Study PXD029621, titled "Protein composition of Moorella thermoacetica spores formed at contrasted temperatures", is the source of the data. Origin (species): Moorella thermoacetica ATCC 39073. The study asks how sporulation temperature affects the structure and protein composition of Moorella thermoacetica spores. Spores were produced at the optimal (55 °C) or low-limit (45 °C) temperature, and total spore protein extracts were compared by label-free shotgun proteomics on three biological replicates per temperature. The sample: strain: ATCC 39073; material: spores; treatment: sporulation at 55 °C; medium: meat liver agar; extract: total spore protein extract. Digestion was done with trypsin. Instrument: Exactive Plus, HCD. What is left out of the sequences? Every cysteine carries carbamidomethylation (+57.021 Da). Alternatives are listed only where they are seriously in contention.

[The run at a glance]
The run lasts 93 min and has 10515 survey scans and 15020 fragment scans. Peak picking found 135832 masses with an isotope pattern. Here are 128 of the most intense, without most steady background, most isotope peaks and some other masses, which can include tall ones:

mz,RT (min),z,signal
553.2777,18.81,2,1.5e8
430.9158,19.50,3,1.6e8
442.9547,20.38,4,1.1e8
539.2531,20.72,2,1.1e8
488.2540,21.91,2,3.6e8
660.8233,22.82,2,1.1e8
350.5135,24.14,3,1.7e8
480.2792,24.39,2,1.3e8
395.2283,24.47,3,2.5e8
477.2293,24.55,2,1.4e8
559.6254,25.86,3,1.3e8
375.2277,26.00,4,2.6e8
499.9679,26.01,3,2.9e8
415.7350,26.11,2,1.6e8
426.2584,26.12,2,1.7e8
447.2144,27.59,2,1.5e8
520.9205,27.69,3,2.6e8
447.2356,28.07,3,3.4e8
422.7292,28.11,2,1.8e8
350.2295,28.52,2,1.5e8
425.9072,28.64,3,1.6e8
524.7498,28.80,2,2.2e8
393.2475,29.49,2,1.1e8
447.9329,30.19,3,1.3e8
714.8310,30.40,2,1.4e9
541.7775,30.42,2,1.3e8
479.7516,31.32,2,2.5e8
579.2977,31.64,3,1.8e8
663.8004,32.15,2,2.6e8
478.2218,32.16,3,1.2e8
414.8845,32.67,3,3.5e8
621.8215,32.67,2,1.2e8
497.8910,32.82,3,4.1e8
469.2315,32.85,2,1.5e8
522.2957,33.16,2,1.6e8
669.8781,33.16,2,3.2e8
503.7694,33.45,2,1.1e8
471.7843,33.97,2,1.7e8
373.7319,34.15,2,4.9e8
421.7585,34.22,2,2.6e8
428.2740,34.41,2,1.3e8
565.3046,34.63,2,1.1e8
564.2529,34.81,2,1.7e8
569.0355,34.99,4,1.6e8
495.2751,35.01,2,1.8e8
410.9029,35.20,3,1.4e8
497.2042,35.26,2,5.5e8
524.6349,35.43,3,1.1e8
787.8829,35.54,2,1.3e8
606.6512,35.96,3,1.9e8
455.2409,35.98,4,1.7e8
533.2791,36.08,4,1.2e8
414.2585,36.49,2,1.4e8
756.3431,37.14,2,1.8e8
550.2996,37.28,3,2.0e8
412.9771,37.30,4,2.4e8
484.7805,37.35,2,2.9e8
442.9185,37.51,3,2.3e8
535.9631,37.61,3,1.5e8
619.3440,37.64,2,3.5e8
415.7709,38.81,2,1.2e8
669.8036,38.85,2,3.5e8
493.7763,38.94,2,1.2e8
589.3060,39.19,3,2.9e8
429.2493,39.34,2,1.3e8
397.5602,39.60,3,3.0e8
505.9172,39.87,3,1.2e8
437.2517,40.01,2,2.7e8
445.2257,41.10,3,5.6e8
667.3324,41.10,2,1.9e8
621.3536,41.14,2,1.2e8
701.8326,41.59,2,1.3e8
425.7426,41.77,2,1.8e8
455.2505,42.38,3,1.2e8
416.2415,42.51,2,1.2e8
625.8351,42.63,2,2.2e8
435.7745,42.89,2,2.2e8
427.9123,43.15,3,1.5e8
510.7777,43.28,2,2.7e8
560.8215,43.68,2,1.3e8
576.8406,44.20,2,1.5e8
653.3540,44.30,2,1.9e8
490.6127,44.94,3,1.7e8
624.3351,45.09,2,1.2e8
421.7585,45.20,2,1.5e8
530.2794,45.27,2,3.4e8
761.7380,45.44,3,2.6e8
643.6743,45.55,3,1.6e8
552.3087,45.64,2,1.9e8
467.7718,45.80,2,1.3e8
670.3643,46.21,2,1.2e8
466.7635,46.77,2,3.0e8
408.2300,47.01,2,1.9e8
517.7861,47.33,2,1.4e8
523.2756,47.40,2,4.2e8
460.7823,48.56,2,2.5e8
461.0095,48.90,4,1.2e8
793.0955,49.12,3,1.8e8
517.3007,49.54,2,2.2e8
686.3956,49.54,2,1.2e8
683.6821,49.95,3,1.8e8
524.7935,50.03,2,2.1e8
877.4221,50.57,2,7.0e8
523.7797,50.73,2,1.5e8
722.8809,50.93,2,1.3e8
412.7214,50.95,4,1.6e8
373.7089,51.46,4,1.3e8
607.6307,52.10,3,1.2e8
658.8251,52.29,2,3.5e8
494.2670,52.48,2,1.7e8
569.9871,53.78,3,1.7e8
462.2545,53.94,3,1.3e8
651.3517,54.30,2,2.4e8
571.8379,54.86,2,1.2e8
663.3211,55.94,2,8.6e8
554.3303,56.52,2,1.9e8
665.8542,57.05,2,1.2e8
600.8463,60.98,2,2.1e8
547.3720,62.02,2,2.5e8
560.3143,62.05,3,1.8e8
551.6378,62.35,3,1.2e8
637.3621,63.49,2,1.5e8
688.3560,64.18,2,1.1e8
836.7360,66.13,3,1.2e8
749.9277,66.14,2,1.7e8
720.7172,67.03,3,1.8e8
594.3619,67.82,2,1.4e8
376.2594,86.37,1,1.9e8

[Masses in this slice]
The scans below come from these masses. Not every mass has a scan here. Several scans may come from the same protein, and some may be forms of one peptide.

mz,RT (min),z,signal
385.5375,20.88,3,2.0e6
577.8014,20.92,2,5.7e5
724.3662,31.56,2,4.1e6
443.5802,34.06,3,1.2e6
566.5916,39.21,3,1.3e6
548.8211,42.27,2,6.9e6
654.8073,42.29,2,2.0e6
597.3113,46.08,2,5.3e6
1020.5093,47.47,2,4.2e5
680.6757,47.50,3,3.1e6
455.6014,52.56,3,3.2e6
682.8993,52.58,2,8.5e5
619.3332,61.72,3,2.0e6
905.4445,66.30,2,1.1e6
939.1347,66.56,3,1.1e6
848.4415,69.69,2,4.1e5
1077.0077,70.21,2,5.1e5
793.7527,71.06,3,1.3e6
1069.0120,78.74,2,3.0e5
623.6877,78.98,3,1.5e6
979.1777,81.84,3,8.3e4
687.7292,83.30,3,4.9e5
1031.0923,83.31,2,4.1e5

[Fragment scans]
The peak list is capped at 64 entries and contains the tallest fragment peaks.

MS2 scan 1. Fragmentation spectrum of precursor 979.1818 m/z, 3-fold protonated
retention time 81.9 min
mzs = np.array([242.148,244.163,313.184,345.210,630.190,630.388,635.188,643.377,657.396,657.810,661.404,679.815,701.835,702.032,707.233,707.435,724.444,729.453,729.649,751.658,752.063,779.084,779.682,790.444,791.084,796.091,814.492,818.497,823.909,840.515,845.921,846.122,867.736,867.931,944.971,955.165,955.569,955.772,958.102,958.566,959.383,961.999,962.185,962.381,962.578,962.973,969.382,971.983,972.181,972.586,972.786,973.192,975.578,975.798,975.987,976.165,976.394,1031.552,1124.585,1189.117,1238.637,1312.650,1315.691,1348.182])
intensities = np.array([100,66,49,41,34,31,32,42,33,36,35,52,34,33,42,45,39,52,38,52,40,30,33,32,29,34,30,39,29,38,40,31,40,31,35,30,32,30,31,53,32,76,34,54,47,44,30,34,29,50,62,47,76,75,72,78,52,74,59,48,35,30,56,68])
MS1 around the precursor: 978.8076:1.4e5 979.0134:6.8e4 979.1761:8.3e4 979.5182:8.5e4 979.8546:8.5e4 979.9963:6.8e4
Assignments: b2+ 242.148 | y2+ 244.163 | b3+ 313.184 | y3+ 345.210 | y6+ 643.377 | y7+ 790.444 | y17++ 1031.552 | y18++ 1124.585 | y19++ 1189.117 | y20++ 1238.637
Leading candidate: LQAM[Oxidation]VEWPLRYPELFQQFGLQTPK
How sure: high
From: AAA family ATPase, CDC48 subfamily (Moth_1594, Q2RI39)

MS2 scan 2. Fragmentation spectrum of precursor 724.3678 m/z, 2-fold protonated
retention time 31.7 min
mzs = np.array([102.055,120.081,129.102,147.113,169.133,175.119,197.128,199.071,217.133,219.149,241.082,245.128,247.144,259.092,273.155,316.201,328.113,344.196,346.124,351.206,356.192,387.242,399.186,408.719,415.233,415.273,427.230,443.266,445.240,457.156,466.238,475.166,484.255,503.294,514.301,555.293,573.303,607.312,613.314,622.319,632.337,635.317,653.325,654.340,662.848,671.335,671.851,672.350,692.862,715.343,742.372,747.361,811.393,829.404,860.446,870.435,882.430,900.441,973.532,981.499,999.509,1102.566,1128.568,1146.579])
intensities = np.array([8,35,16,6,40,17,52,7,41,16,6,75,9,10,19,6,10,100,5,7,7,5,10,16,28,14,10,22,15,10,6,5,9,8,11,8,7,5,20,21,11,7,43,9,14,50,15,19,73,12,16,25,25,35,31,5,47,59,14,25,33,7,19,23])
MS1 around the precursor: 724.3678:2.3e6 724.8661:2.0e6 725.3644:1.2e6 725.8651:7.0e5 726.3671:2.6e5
Assignments: nothing assigned
Leading candidate: no peptide assigned

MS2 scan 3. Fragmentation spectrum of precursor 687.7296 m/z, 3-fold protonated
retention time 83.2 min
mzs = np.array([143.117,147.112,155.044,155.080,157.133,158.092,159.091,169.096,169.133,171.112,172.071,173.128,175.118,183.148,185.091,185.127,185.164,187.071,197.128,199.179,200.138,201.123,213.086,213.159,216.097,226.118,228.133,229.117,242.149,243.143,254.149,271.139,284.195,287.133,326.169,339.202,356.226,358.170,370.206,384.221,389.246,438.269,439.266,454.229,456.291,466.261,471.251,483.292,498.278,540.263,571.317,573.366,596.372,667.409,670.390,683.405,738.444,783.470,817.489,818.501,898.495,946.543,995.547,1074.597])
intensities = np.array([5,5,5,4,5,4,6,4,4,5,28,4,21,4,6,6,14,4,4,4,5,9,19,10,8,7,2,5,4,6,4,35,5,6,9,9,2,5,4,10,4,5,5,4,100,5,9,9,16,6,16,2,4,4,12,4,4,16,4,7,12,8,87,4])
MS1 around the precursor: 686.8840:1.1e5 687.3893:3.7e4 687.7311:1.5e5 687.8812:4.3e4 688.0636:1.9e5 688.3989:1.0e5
Assignments: b2-NH3+ 155.044 | internal-IA-CO 157.133 | y1-NH3+ 158.092 | internal-PA 169.096 | b2+ 172.071 | y1+ 175.118 | internal-PD-CO 185.091 | internal-IA 185.127 | internal-VI-CO 185.164 | internal-NI-CO 200.138 | internal-DL-CO 201.123 | internal-PD 213.086 | internal-VI 213.159 | internal-TN 216.097 | internal-NI 228.133 | internal-DL 229.117 | a3+ 243.143 | b3+ 271.139 | internal-VIA 284.195 | internal-ATN 287.133 | internal-IPD 326.169 | a4+ 356.226 | internal-AATN 358.170 | b4+ 384.221 | y4-NH3+ 439.266 | y4+ 456.291 | b5-NH3+ 466.261 | b5+ 483.292 | y9++ 498.278 | internal-PDLVD 540.263 | y5+ 571.317 | b6+ 596.372 | b7+ 667.409 | y6+ 670.390 | b8+ 738.444 | y7+ 783.470 | y8+ 898.495 | y9+ 995.547
Leading candidate: GNVIVIAATNIPDLVDPALR
How sure: very high
From: AAA family ATPase, CDC48 subfamily (Moth_1594, Q2RI39)

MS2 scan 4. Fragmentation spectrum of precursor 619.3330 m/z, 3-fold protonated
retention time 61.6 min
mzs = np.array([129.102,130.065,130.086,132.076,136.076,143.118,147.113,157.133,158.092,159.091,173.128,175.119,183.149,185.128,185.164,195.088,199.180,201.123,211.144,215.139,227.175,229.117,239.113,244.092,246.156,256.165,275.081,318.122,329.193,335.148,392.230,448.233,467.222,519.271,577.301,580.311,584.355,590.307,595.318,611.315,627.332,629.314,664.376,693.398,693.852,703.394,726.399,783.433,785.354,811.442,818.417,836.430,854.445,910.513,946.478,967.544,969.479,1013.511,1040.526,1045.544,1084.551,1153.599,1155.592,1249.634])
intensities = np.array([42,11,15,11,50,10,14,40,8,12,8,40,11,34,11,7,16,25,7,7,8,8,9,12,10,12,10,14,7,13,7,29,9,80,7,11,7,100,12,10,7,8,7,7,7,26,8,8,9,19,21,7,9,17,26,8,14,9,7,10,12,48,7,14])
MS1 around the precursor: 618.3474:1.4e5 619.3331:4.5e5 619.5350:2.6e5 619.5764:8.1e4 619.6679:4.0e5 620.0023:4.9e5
Assignments: a2+ 157.133 | y1-NH3+ 158.092 | y1+ 175.119 | b2+ 185.128 | internal-HG 195.088 | internal-DL-CO 201.123 | internal-IT 215.139 | internal-DL 229.117 | internal-TH 239.113 | internal-GAD 244.092 | b3+ 256.165 | y2-NH3+ 318.122 | y2+ 335.148 | y3+ 448.233 | y4+ 519.271 | b12++ 577.301 | y5+ 590.307 | b7+ 664.376 | y13++ 693.852 | y6+ 703.394 | b8+ 811.442 | y7+ 818.417 | y16++ 836.430 | b9+ 910.513 | y9+ 946.478 | y10+ 1045.544 | b12+ 1153.599 | y12+ 1249.634
Leading candidate: LAAITHGFVGADLAALCR
How sure: very high
From: AAA family ATPase, CDC48 subfamily (Moth_1594, Q2RI39)

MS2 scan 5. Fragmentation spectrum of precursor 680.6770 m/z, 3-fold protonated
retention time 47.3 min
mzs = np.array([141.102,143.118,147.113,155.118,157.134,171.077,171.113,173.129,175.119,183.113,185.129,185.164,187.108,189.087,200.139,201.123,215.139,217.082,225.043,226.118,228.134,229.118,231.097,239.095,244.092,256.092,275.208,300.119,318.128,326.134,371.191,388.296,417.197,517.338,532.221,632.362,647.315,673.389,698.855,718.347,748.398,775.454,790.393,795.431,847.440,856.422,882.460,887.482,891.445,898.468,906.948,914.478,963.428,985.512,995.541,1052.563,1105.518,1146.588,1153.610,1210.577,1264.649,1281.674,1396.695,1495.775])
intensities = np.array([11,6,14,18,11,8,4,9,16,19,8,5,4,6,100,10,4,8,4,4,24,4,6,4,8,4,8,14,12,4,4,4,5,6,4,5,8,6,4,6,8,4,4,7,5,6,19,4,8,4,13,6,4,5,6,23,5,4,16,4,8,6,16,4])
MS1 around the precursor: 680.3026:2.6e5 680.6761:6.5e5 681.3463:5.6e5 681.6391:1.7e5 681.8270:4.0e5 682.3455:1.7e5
Assignments: internal-GL-CO 143.118 | y1+ 147.113 | internal-TS-H2O 171.077 | internal-GL 171.113 | internal-LS-CO 173.129 | internal-LS-H2O 183.113 | internal-TS 189.087 | a2+ 200.139 | internal-LS 201.123 | internal-IT 215.139 | internal-SE 217.082 | b2+ 228.134 | internal-EV 229.118 | internal-DQ 244.092 | y2+ 275.208 | internal-TSE-H2O 300.119 | internal-TSE 318.128 | y3+ 388.296 | internal-TSEV 417.197 | y4+ 517.338 | y5+ 632.362 | y12++ 698.855 | y6+ 795.431 | y15++ 856.422 | y7+ 882.460 | y16++ 906.948 | y8+ 995.541 | y9+ 1052.563 | y10+ 1153.610 | y11-NH3+ 1264.649 | y11+ 1281.674 | y12+ 1396.695 | y13+ 1495.775
Leading candidate: NITSEVDQTGLSYDELKK
How sure: very high
From: Predicted D-glycerate permease (Moth_0895, Q2RK27)

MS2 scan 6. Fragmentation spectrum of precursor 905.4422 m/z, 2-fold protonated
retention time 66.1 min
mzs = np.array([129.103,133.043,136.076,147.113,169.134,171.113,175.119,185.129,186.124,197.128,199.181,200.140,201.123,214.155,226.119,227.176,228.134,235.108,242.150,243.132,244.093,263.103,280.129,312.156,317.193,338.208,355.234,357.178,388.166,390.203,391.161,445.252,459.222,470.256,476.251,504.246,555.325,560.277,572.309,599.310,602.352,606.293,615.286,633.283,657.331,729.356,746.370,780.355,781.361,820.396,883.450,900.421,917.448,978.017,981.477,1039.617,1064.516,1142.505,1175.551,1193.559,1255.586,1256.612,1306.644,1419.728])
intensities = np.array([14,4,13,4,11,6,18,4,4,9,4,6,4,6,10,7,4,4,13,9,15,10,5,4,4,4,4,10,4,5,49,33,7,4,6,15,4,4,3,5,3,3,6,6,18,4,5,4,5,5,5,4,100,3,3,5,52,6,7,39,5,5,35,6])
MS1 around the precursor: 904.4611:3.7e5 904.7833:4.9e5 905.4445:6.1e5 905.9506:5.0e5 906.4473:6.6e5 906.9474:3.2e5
Assignments: Y immonium 136.076 | y1+ 175.119 | internal-IL-CO 199.181 | internal-QI-CO 214.155 | internal-IL 227.176 | a2+ 235.108 | internal-QI 242.150 | internal-LE 243.132 | internal-DQ 244.093 | b2+ 263.103 | y3+ 317.193 | internal-QIL 355.234 | internal-DQI 357.178 | internal-LEF 390.203 | b3+ 391.161 | y4+ 445.252 | a4+ 476.251 | b4+ 504.246 | y5+ 560.277 | y6+ 657.331 | b6+ 746.370 | y7+ 820.396 | y8-NH3+ 900.421 | y8+ 917.448 | y9+ 1064.516 | y10-H2O+ 1175.551 | y10+ 1193.559 | y11+ 1306.644 | y12+ 1419.728
Leading candidate: FDQILEFPYPDQAAR
How sure: very high
From: AAA family ATPase, CDC48 subfamily (Moth_1594, Q2RI39)

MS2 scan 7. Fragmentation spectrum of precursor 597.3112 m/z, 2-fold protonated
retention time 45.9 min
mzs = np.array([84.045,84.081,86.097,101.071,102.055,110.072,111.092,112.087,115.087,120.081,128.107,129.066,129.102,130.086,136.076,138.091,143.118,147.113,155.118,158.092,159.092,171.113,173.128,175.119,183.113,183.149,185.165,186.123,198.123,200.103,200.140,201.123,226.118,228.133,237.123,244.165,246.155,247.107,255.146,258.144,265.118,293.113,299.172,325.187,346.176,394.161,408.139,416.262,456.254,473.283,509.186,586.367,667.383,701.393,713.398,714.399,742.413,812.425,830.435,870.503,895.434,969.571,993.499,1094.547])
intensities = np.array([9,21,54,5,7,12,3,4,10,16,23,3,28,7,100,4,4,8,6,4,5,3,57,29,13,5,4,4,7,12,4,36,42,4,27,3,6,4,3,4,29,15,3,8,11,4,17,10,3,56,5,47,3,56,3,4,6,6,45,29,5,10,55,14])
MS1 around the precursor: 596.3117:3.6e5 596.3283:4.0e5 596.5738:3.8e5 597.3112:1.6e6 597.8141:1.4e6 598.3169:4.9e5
Assignments: E-H2O immonium 84.045 | L/I immonium 86.097 | E immonium 102.055 | R-NH3 immonium 112.087 | Y immonium 136.076 | internal-IG-CO 143.118 | y1-NH3+ 158.092 | internal-IG 171.113 | a2+ 173.128 | y1+ 175.119 | b2-H2O+ 183.113 | b2+ 201.123 | internal-IGG 228.133 | internal-TY-CO 237.123 | y2+ 246.155 | internal-TY-H2O 247.107 | internal-TY 265.118 | internal-YE 293.113 | internal-GGLA 299.172 | b3-H2O+ 346.176 | internal-TYE 394.161 | internal-YED 408.139 | y4+ 416.262 | y5-NH3+ 456.254 | y5+ 473.283 | internal-TYED 509.186 | y6+ 586.367 | y7+ 701.393 | y8-H2O+ 812.425 | y8+ 830.435 | y9+ 993.499 | y10+ 1094.547
Leading candidate: VTYEDIGGLAR
How sure: very high
From: AAA family ATPase, CDC48 subfamily (Moth_1594, Q2RI39)

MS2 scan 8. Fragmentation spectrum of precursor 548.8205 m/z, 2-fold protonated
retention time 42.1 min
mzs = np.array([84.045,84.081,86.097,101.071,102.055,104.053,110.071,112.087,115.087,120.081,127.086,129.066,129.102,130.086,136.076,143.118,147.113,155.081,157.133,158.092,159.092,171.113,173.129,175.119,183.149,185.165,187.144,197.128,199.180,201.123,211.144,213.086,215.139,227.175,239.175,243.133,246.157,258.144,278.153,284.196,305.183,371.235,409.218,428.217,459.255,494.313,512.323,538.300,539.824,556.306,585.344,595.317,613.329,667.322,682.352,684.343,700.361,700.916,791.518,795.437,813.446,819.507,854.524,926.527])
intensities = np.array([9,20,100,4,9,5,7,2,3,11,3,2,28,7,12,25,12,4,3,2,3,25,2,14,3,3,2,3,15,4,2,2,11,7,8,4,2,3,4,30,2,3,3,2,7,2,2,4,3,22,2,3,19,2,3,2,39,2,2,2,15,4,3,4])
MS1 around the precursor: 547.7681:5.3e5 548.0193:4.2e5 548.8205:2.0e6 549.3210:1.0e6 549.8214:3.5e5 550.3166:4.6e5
Assignments: K-NH3 immonium 84.081 | L/I immonium 86.097 | internal-GP-CO 127.086 | y1-H2O+ 129.102 | y1-NH3+ 130.086 | a2+ 143.118 | y1+ 147.113 | internal-GP 155.081 | b2+ 171.113 | internal-LS-CO 173.129 | internal-IL-CO 199.180 | internal-LS 201.123 | internal-IL 227.175 | internal-LSG 258.144 | b3+ 284.196 | y3+ 305.183 | y5+ 459.255 | y6-H2O+ 538.300 | y6+ 556.306 | y7-H2O+ 595.317 | y7+ 613.329 | y8-H2O+ 682.352 | y8+ 700.361 | y9-H2O+ 795.437 | y9+ 813.446 | y10+ 926.527
Leading candidate: GILLSGPPGTGK
How sure: very high
From: AAA family ATPase, CDC48 subfamily (Moth_1594, Q2RI39)

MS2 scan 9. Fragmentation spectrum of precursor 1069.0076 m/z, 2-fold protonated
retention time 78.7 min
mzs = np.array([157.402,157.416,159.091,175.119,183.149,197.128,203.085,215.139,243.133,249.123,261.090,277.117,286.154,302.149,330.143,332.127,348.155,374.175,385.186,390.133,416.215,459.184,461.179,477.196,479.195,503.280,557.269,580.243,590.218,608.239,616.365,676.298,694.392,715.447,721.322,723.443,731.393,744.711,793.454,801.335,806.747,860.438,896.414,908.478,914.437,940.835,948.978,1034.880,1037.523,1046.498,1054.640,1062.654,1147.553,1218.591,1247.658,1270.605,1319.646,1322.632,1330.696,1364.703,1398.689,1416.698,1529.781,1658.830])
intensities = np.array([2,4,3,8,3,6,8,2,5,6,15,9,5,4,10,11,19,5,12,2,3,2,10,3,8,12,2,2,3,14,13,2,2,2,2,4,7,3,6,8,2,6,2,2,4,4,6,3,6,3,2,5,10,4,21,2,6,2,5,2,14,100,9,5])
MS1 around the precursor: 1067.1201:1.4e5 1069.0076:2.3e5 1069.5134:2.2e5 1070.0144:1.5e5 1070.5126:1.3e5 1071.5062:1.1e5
Assignments: W immonium 159.091 | internal-AM 203.085 | internal-EI-CO 215.139 | internal-EI 243.133 | a2+ 249.123 | internal-ME 261.090 | b2+ 277.117 | b3-H2O+ 330.143 | internal-AME 332.127 | b3+ 348.155 | internal-MEI 374.175 | b4-H2O+ 461.179 | b4+ 479.195 | y5+ 503.280 | internal-PTATW 557.269 | a5+ 580.243 | b5+ 608.239 | y6+ 616.365 | b6+ 721.322 | y7+ 731.393 | y8+ 860.438 | y10+ 1147.553 | y11+ 1218.591 | y12+ 1319.646 | y13-H2O+ 1398.689 | y13+ 1416.698 | y14+ 1529.781 | y15+ 1658.830
Leading candidate: EFAMEIPTATWEDIGGLEK
How sure: very high
From: AAA family ATPase, CDC48 subfamily (Moth_1594, Q2RI39)

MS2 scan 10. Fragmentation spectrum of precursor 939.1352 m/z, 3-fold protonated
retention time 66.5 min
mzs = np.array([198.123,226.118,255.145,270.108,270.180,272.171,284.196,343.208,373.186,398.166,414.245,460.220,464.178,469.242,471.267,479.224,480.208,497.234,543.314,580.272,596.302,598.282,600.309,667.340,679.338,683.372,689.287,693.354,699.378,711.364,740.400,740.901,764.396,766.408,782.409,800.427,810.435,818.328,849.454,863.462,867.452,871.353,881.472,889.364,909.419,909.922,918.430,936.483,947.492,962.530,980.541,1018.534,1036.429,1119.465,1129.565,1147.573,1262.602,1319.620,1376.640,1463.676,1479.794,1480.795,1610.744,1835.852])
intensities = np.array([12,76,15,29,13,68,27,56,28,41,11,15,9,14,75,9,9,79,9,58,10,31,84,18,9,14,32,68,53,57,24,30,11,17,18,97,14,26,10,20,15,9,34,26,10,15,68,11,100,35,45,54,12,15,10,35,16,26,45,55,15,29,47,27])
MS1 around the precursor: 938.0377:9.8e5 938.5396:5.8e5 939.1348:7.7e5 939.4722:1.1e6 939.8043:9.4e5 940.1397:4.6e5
Assignments: internal-PQ-CO 198.123 | internal-PQ 226.118 | y2-NH3+ 255.145 | internal-PGD 270.108 | b3+ 270.180 | y2+ 272.171 | y3+ 343.208 | internal-PQF 373.186 | internal-PGDQ 398.166 | y4+ 414.245 | internal-PQFS 460.220 | y5+ 471.267 | internal-PGDQV 497.234 | internal-PGDQVT 598.282 | y6+ 600.309 | b7+ 667.340 | y7+ 699.378 | b8+ 766.408 | y8-H2O+ 782.409 | y8+ 800.427 | b9-H2O+ 849.454 | b9+ 867.452 | y18-H2O++ 909.419 | y18-NH3++ 909.922 | y18++ 918.430 | y9+ 947.492 | b10-H2O+ 962.530 | b10+ 980.541 | y10+ 1018.534 | y11-H2O+ 1129.565 | y11+ 1147.573 | y12+ 1262.602 | y13+ 1319.620 | y14+ 1376.640 | y15+ 1463.676 | y16+ 1610.744 | y18+ 1835.852
Leading candidate: AVVPGDQVTIPQFSGGDEAFTVEGAAPR
How sure: very high
From: AAA family ATPase, CDC48 subfamily (Moth_1594, Q2RI39)

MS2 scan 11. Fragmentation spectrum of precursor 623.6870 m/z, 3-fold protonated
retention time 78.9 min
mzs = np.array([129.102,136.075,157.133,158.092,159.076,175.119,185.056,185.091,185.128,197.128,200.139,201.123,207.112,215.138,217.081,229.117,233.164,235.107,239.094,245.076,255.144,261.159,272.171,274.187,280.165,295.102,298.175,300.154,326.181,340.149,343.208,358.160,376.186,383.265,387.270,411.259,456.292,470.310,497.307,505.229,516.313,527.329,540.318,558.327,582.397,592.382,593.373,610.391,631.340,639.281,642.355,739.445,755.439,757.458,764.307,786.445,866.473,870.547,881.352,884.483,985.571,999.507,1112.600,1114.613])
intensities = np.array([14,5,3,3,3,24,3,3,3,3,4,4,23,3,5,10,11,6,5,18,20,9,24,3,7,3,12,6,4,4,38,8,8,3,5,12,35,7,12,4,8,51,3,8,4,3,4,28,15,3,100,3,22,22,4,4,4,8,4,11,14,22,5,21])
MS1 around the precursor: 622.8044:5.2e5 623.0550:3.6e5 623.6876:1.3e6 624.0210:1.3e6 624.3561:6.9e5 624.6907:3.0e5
Assignments: internal-AL-CO 157.133 | y1-NH3+ 158.092 | y1+ 175.119 | internal-PS 185.091 | internal-AL 185.128 | b2+ 200.139 | internal-SI 201.123 | internal-DE-CO 217.081 | internal-LD 229.117 | internal-IF-CO 233.164 | internal-DE 245.076 | y2-NH3+ 255.144 | internal-IF 261.159 | y2+ 272.171 | b3-NH3+ 280.165 | internal-PSI 298.175 | internal-IDA 300.154 | y3-NH3+ 326.181 | internal-LDE-H2O 340.149 | y3+ 343.208 | internal-LDE 358.160 | internal-FLD 376.186 | internal-PSII 411.259 | y4+ 456.292 | b5+ 497.307 | internal-FLDE 505.229 | y5+ 527.329 | internal-PSIIF 558.327 | a6+ 582.397 | b6-H2O+ 592.382 | b6+ 610.391 | y6+ 642.355 | b7-H2O+ 739.445 | y7+ 755.439 | b7+ 757.458 | y8-H2O+ 866.473 | b8+ 870.547 | y8+ 884.483 | b9+ 985.571 | y9+ 999.507 | y10+ 1112.600 | b10+ 1114.613
Leading candidate: KAPSIIFLDEIDALAPR
How sure: very high
From: AAA family ATPase, CDC48 subfamily (Moth_1594, Q2RI39)

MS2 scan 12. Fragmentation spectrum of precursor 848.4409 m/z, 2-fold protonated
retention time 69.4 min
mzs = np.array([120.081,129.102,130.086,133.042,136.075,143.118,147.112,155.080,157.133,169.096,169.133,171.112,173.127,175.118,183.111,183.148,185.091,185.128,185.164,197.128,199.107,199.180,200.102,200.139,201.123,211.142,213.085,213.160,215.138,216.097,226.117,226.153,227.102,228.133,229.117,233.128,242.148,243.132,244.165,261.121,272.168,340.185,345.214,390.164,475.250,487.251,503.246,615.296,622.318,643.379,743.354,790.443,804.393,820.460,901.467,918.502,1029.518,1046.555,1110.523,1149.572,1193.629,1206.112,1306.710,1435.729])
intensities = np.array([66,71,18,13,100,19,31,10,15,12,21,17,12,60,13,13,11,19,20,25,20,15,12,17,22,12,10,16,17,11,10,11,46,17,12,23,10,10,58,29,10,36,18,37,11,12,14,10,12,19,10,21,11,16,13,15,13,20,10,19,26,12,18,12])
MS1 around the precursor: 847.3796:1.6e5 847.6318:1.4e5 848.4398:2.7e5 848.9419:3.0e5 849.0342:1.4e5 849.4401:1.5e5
Against scan 1, the neutral mass is about 1239.66 Da lighter. Recurring here: that scan's y2+, y3+, y6+ and y7+.
Assignments: F immonium 120.081 | y1-H2O+ 129.102 | y1-NH3+ 130.086 | Y immonium 136.075 | internal-GL-CO 143.118 | y1+ 147.112 | internal-GL 171.112 | internal-TP 199.107 | internal-EL-CO 215.138 | y2-H2O+ 226.153 | internal-PE 227.102 | a2+ 233.128 | internal-LQ 242.148 | internal-EL 243.132 | y2+ 244.165 | b2+ 261.121 | internal-PEL 340.185 | y3+ 345.214 | b3+ 390.164 | a4+ 475.250 | internal-PELF 487.251 | b4+ 503.246 | y6+ 643.379 | y7+ 790.443 | y8-NH3+ 901.467 | y8+ 918.502 | y9+ 1046.555 | b9+ 1110.523 | y10+ 1193.629 | y11+ 1306.710
Leading candidate: YPELFQQFGLQTPK
How sure: very high
From: AAA family ATPase, CDC48 subfamily (Moth_1594, Q2RI39)

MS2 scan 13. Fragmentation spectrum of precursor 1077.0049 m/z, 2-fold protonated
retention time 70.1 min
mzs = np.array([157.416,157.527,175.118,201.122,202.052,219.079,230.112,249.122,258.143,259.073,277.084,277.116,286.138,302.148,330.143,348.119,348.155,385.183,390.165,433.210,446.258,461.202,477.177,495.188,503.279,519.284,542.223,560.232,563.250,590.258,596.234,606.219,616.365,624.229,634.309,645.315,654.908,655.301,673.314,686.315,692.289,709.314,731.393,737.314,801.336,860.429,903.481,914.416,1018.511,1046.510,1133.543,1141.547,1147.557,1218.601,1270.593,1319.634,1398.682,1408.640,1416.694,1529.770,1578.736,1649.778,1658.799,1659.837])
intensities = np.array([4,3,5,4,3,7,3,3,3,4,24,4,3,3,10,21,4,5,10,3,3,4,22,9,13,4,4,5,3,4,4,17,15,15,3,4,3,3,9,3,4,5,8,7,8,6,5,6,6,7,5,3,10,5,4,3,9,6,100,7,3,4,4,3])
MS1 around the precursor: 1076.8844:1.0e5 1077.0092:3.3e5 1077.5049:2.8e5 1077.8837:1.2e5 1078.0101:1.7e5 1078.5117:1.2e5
Against scan 9, the neutral mass is about 15.99 Da heavier. Shared peaks include scan 9's y7+, y8+, y10+, y11+, y12+, y13+, y14+ and y15+. Shifted by that mass: that scan's b4+ to 495.188, b5+ to 624.229, b6+ to 737.314.
Assignments: internal-AM[Oxidation] 219.079 | a2+ 249.122 | y2-H2O+ 258.143 | internal-M[Oxidation]E-H2O 259.073 | internal-M[Oxidation]E 277.084 | b2+ 277.116 | internal-DIG 286.138 | b3-H2O+ 330.143 | internal-AM[Oxidation]E 348.119 | b3+ 348.155 | internal-M[Oxidation]EI 390.165 | y4+ 446.258 | internal-AM[Oxidation]EI 461.202 | b4-H2O+ 477.177 | b4+ 495.188 | y5+ 503.279 | b5-CH4SO+ 560.232 | a5+ 596.234 | b5-H2O+ 606.219 | y6+ 616.365 | b5+ 624.229 | b6-CH4SO+ 673.314 | internal-PTATWE 686.315 | a6+ 709.314 | y7+ 731.393 | b6+ 737.314 | y8+ 860.429 | y9+ 1046.510 | y10+ 1147.557 | y11+ 1218.601 | y12+ 1319.634 | y13-H2O+ 1398.682 | y13+ 1416.694 | y14+ 1529.770 | y15+ 1658.799
Leading candidate: EFAM[Oxidation]EIPTATWEDIGGLEK
How sure: very high
From: AAA family ATPase, CDC48 subfamily (Moth_1594, Q2RI39)

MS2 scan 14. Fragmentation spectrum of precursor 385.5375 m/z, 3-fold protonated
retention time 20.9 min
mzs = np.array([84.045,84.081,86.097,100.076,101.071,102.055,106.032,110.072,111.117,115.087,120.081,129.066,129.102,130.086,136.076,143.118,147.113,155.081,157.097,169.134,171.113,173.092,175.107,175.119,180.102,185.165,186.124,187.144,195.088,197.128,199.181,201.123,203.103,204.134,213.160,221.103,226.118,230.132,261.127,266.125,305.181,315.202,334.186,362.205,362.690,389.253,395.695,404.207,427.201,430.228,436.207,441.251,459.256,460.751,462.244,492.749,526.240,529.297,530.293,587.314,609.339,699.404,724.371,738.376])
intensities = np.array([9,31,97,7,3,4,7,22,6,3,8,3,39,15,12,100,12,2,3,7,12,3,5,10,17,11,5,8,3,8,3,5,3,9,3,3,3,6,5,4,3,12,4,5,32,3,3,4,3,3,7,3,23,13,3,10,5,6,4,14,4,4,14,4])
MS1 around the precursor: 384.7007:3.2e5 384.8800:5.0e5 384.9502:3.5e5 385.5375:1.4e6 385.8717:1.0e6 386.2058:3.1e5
Assignments: K-NH3 immonium 84.081 | L/I immonium 86.097 | internal-GA-CO 101.071 | H immonium 110.072 | internal-GA 129.066 | y1-H2O+ 129.102 | y1-NH3+ 130.086 | a2+ 143.118 | y1+ 147.113 | internal-PG 155.081 | b2+ 171.113 | y4-NH3++ 173.092 | y2-H2O+ 186.124 | internal-HG 195.088 | y2+ 204.134 | internal-GAP 226.118 | y5++ 230.132 | internal-LM[Oxidation] 261.127 | internal-HGA 266.125 | y3+ 305.181 | y4+ 362.205 | y8++ 362.690 | y9-CH4SO++ 404.207 | y9-H2O++ 427.201 | y9++ 436.207 | y5+ 459.256 | y10-CH4SO++ 460.751 | y10++ 492.749 | y6+ 530.293 | y7+ 587.314 | y8+ 724.371
Leading candidate: GILM[Oxidation]HGAPGTGK
How sure: very high
From: AAA family ATPase, CDC48 subfamily (Moth_1594, Q2RI39)

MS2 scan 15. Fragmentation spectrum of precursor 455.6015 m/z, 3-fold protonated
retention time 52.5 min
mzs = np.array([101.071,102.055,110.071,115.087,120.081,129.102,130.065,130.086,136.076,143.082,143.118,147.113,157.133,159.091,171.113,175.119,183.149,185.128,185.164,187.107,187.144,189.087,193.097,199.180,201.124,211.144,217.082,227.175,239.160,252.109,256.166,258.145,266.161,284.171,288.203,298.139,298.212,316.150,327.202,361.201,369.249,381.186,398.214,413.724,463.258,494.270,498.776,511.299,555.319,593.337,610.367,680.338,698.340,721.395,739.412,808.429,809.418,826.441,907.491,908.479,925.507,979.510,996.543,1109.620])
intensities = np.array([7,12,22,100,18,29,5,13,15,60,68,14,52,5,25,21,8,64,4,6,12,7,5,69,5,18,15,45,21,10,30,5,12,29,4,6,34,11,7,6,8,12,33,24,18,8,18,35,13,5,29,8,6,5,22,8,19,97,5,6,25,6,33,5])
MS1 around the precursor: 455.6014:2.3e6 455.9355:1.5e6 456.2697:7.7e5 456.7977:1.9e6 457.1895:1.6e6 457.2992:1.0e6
Assignments: E immonium 102.055 | H immonium 110.071 | a2+ 115.087 | y1-H2O+ 129.102 | y1-NH3+ 130.086 | b2+ 143.082 | internal-AV-CO 143.118 | y1+ 147.113 | internal-AL-CO 157.133 | internal-AV 171.113 | internal-AL 185.128 | internal-VS 187.107 | internal-SE-CO 189.087 | internal-LL-CO 199.180 | internal-SE 217.082 | internal-LL 227.175 | internal-NH 252.109 | b3+ 256.166 | internal-AVS 258.145 | y2-H2O+ 266.161 | y2+ 284.171 | internal-VSE-H2O 298.139 | internal-ALL 298.212 | internal-VSE 316.150 | internal-VIN 327.202 | y6-H2O++ 361.201 | b4+ 369.249 | y3-NH3+ 381.186 | y3+ 398.214 | y7++ 413.724 | y8++ 463.258 | y4-NH3+ 494.270 | y9++ 498.776 | y4+ 511.299 | y10++ 555.319 | y5-NH3+ 593.337 | y5+ 610.367 | y6-H2O+ 721.395 | y6+ 739.412 | y7-H2O+ 808.429 | y7-NH3+ 809.418 | y7+ 826.441 | y8-H2O+ 907.491 | y8-NH3+ 908.479 | y8+ 925.507 | y9-NH3+ 979.510 | y9+ 996.543 | y10+ 1109.620
Leading candidate: AALLAVSEVINHK
How sure: very high
From: AAA family ATPase, CDC48 subfamily (Moth_1594, Q2RI39)

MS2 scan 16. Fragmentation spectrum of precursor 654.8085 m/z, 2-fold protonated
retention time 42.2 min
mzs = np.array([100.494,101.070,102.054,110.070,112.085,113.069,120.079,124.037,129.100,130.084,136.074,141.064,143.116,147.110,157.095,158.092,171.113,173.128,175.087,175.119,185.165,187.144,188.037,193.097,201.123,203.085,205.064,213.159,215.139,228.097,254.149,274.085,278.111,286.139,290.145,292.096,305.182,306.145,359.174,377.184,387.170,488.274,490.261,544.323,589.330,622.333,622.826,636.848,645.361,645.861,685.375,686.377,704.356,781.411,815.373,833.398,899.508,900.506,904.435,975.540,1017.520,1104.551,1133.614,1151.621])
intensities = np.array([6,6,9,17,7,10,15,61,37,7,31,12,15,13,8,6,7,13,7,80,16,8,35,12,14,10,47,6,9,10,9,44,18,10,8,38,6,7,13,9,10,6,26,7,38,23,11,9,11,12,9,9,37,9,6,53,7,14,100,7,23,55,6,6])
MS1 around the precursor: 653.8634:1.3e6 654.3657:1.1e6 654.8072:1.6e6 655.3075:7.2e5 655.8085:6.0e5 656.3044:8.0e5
Assignments: E immonium 102.054 | R-NH3 immonium 112.085 | y1-NH3+ 158.092 | internal-SL-CO 173.128 | y1+ 175.119 | internal-SL 201.123 | b2+ 205.064 | b3-CH4SO+ 228.097 | b3-H2O+ 274.085 | y2+ 290.145 | b3+ 292.096 | b4-H2O+ 387.170 | y4+ 490.261 | y5+ 589.330 | y6+ 704.356 | y7+ 833.398 | y8+ 904.435 | y9+ 1017.520 | y10+ 1104.551
Leading candidate: GM[Oxidation]SLAEDVSLDR
How sure: very high
From: AAA family ATPase, CDC48 subfamily (Moth_1594, Q2RI39)

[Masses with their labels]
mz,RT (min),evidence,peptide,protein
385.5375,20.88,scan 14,GILM[Oxidation]HGAPGTGK,"AAA family ATPase, CDC48 subfamily (Q2RI39)"
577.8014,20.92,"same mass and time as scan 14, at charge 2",GILM[Oxidation]HGAPGTGK,"AAA family ATPase, CDC48 subfamily (Q2RI39)"
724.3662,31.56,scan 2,unlabelled,-
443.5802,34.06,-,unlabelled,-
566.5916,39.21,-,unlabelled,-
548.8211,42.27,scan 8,GILLSGPPGTGK,"AAA family ATPase, CDC48 subfamily (Q2RI39)"
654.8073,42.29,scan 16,GM[Oxidation]SLAEDVSLDR,"AAA family ATPase, CDC48 subfamily (Q2RI39)"
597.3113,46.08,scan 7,VTYEDIGGLAR,"AAA family ATPase, CDC48 subfamily (Q2RI39)"
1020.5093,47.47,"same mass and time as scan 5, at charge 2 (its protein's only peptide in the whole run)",NITSEVDQTGLSYDELKK,Predicted D-glycerate permease (Q2RK27) (rests on one peptide)
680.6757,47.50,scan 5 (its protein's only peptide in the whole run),NITSEVDQTGLSYDELKK,Predicted D-glycerate permease (Q2RK27) (rests on one peptide)
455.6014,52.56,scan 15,AALLAVSEVINHK,"AAA family ATPase, CDC48 subfamily (Q2RI39)"
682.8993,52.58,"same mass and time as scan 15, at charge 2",AALLAVSEVINHK,"AAA family ATPase, CDC48 subfamily (Q2RI39)"
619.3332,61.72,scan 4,LAAITHGFVGADLAALCR,"AAA family ATPase, CDC48 subfamily (Q2RI39)"
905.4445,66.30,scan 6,FDQILEFPYPDQAAR,"AAA family ATPase, CDC48 subfamily (Q2RI39)"
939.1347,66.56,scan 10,AVVPGDQVTIPQFSGGDEAFTVEGAAPR,"AAA family ATPase, CDC48 subfamily (Q2RI39)"
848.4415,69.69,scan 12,YPELFQQFGLQTPK,"AAA family ATPase, CDC48 subfamily (Q2RI39)"
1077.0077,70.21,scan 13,EFAM[Oxidation]EIPTATWEDIGGLEK,"AAA family ATPase, CDC48 subfamily (Q2RI39)"
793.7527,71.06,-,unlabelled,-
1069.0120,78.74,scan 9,EFAMEIPTATWEDIGGLEK,"AAA family ATPase, CDC48 subfamily (Q2RI39)"
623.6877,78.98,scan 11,KAPSIIFLDEIDALAPR,"AAA family ATPase, CDC48 subfamily (Q2RI39)"
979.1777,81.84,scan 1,LQAM[Oxidation]VEWPLRYPELFQQFGLQTPK,"AAA family ATPase, CDC48 subfamily (Q2RI39)"
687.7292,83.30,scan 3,GNVIVIAATNIPDLVDPALR,"AAA family ATPase, CDC48 subfamily (Q2RI39)"
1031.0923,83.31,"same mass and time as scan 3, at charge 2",GNVIVIAATNIPDLVDPALR,"AAA family ATPase, CDC48 subfamily (Q2RI39)"

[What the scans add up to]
- Scans 1, 3, 4, 6, 7, 8, 9, 10, 11, 12, 13, 14, 15 and 16: 13 peptides of AAA family ATPase, CDC48 subfamily (Moth_1594, Q2RI39). These scans cover residues 126-153, 179-189, 218-229, 274-290, 317-336, 365-394, 441-459, 464-499, 612-626 and 667-679 of its 730 residues.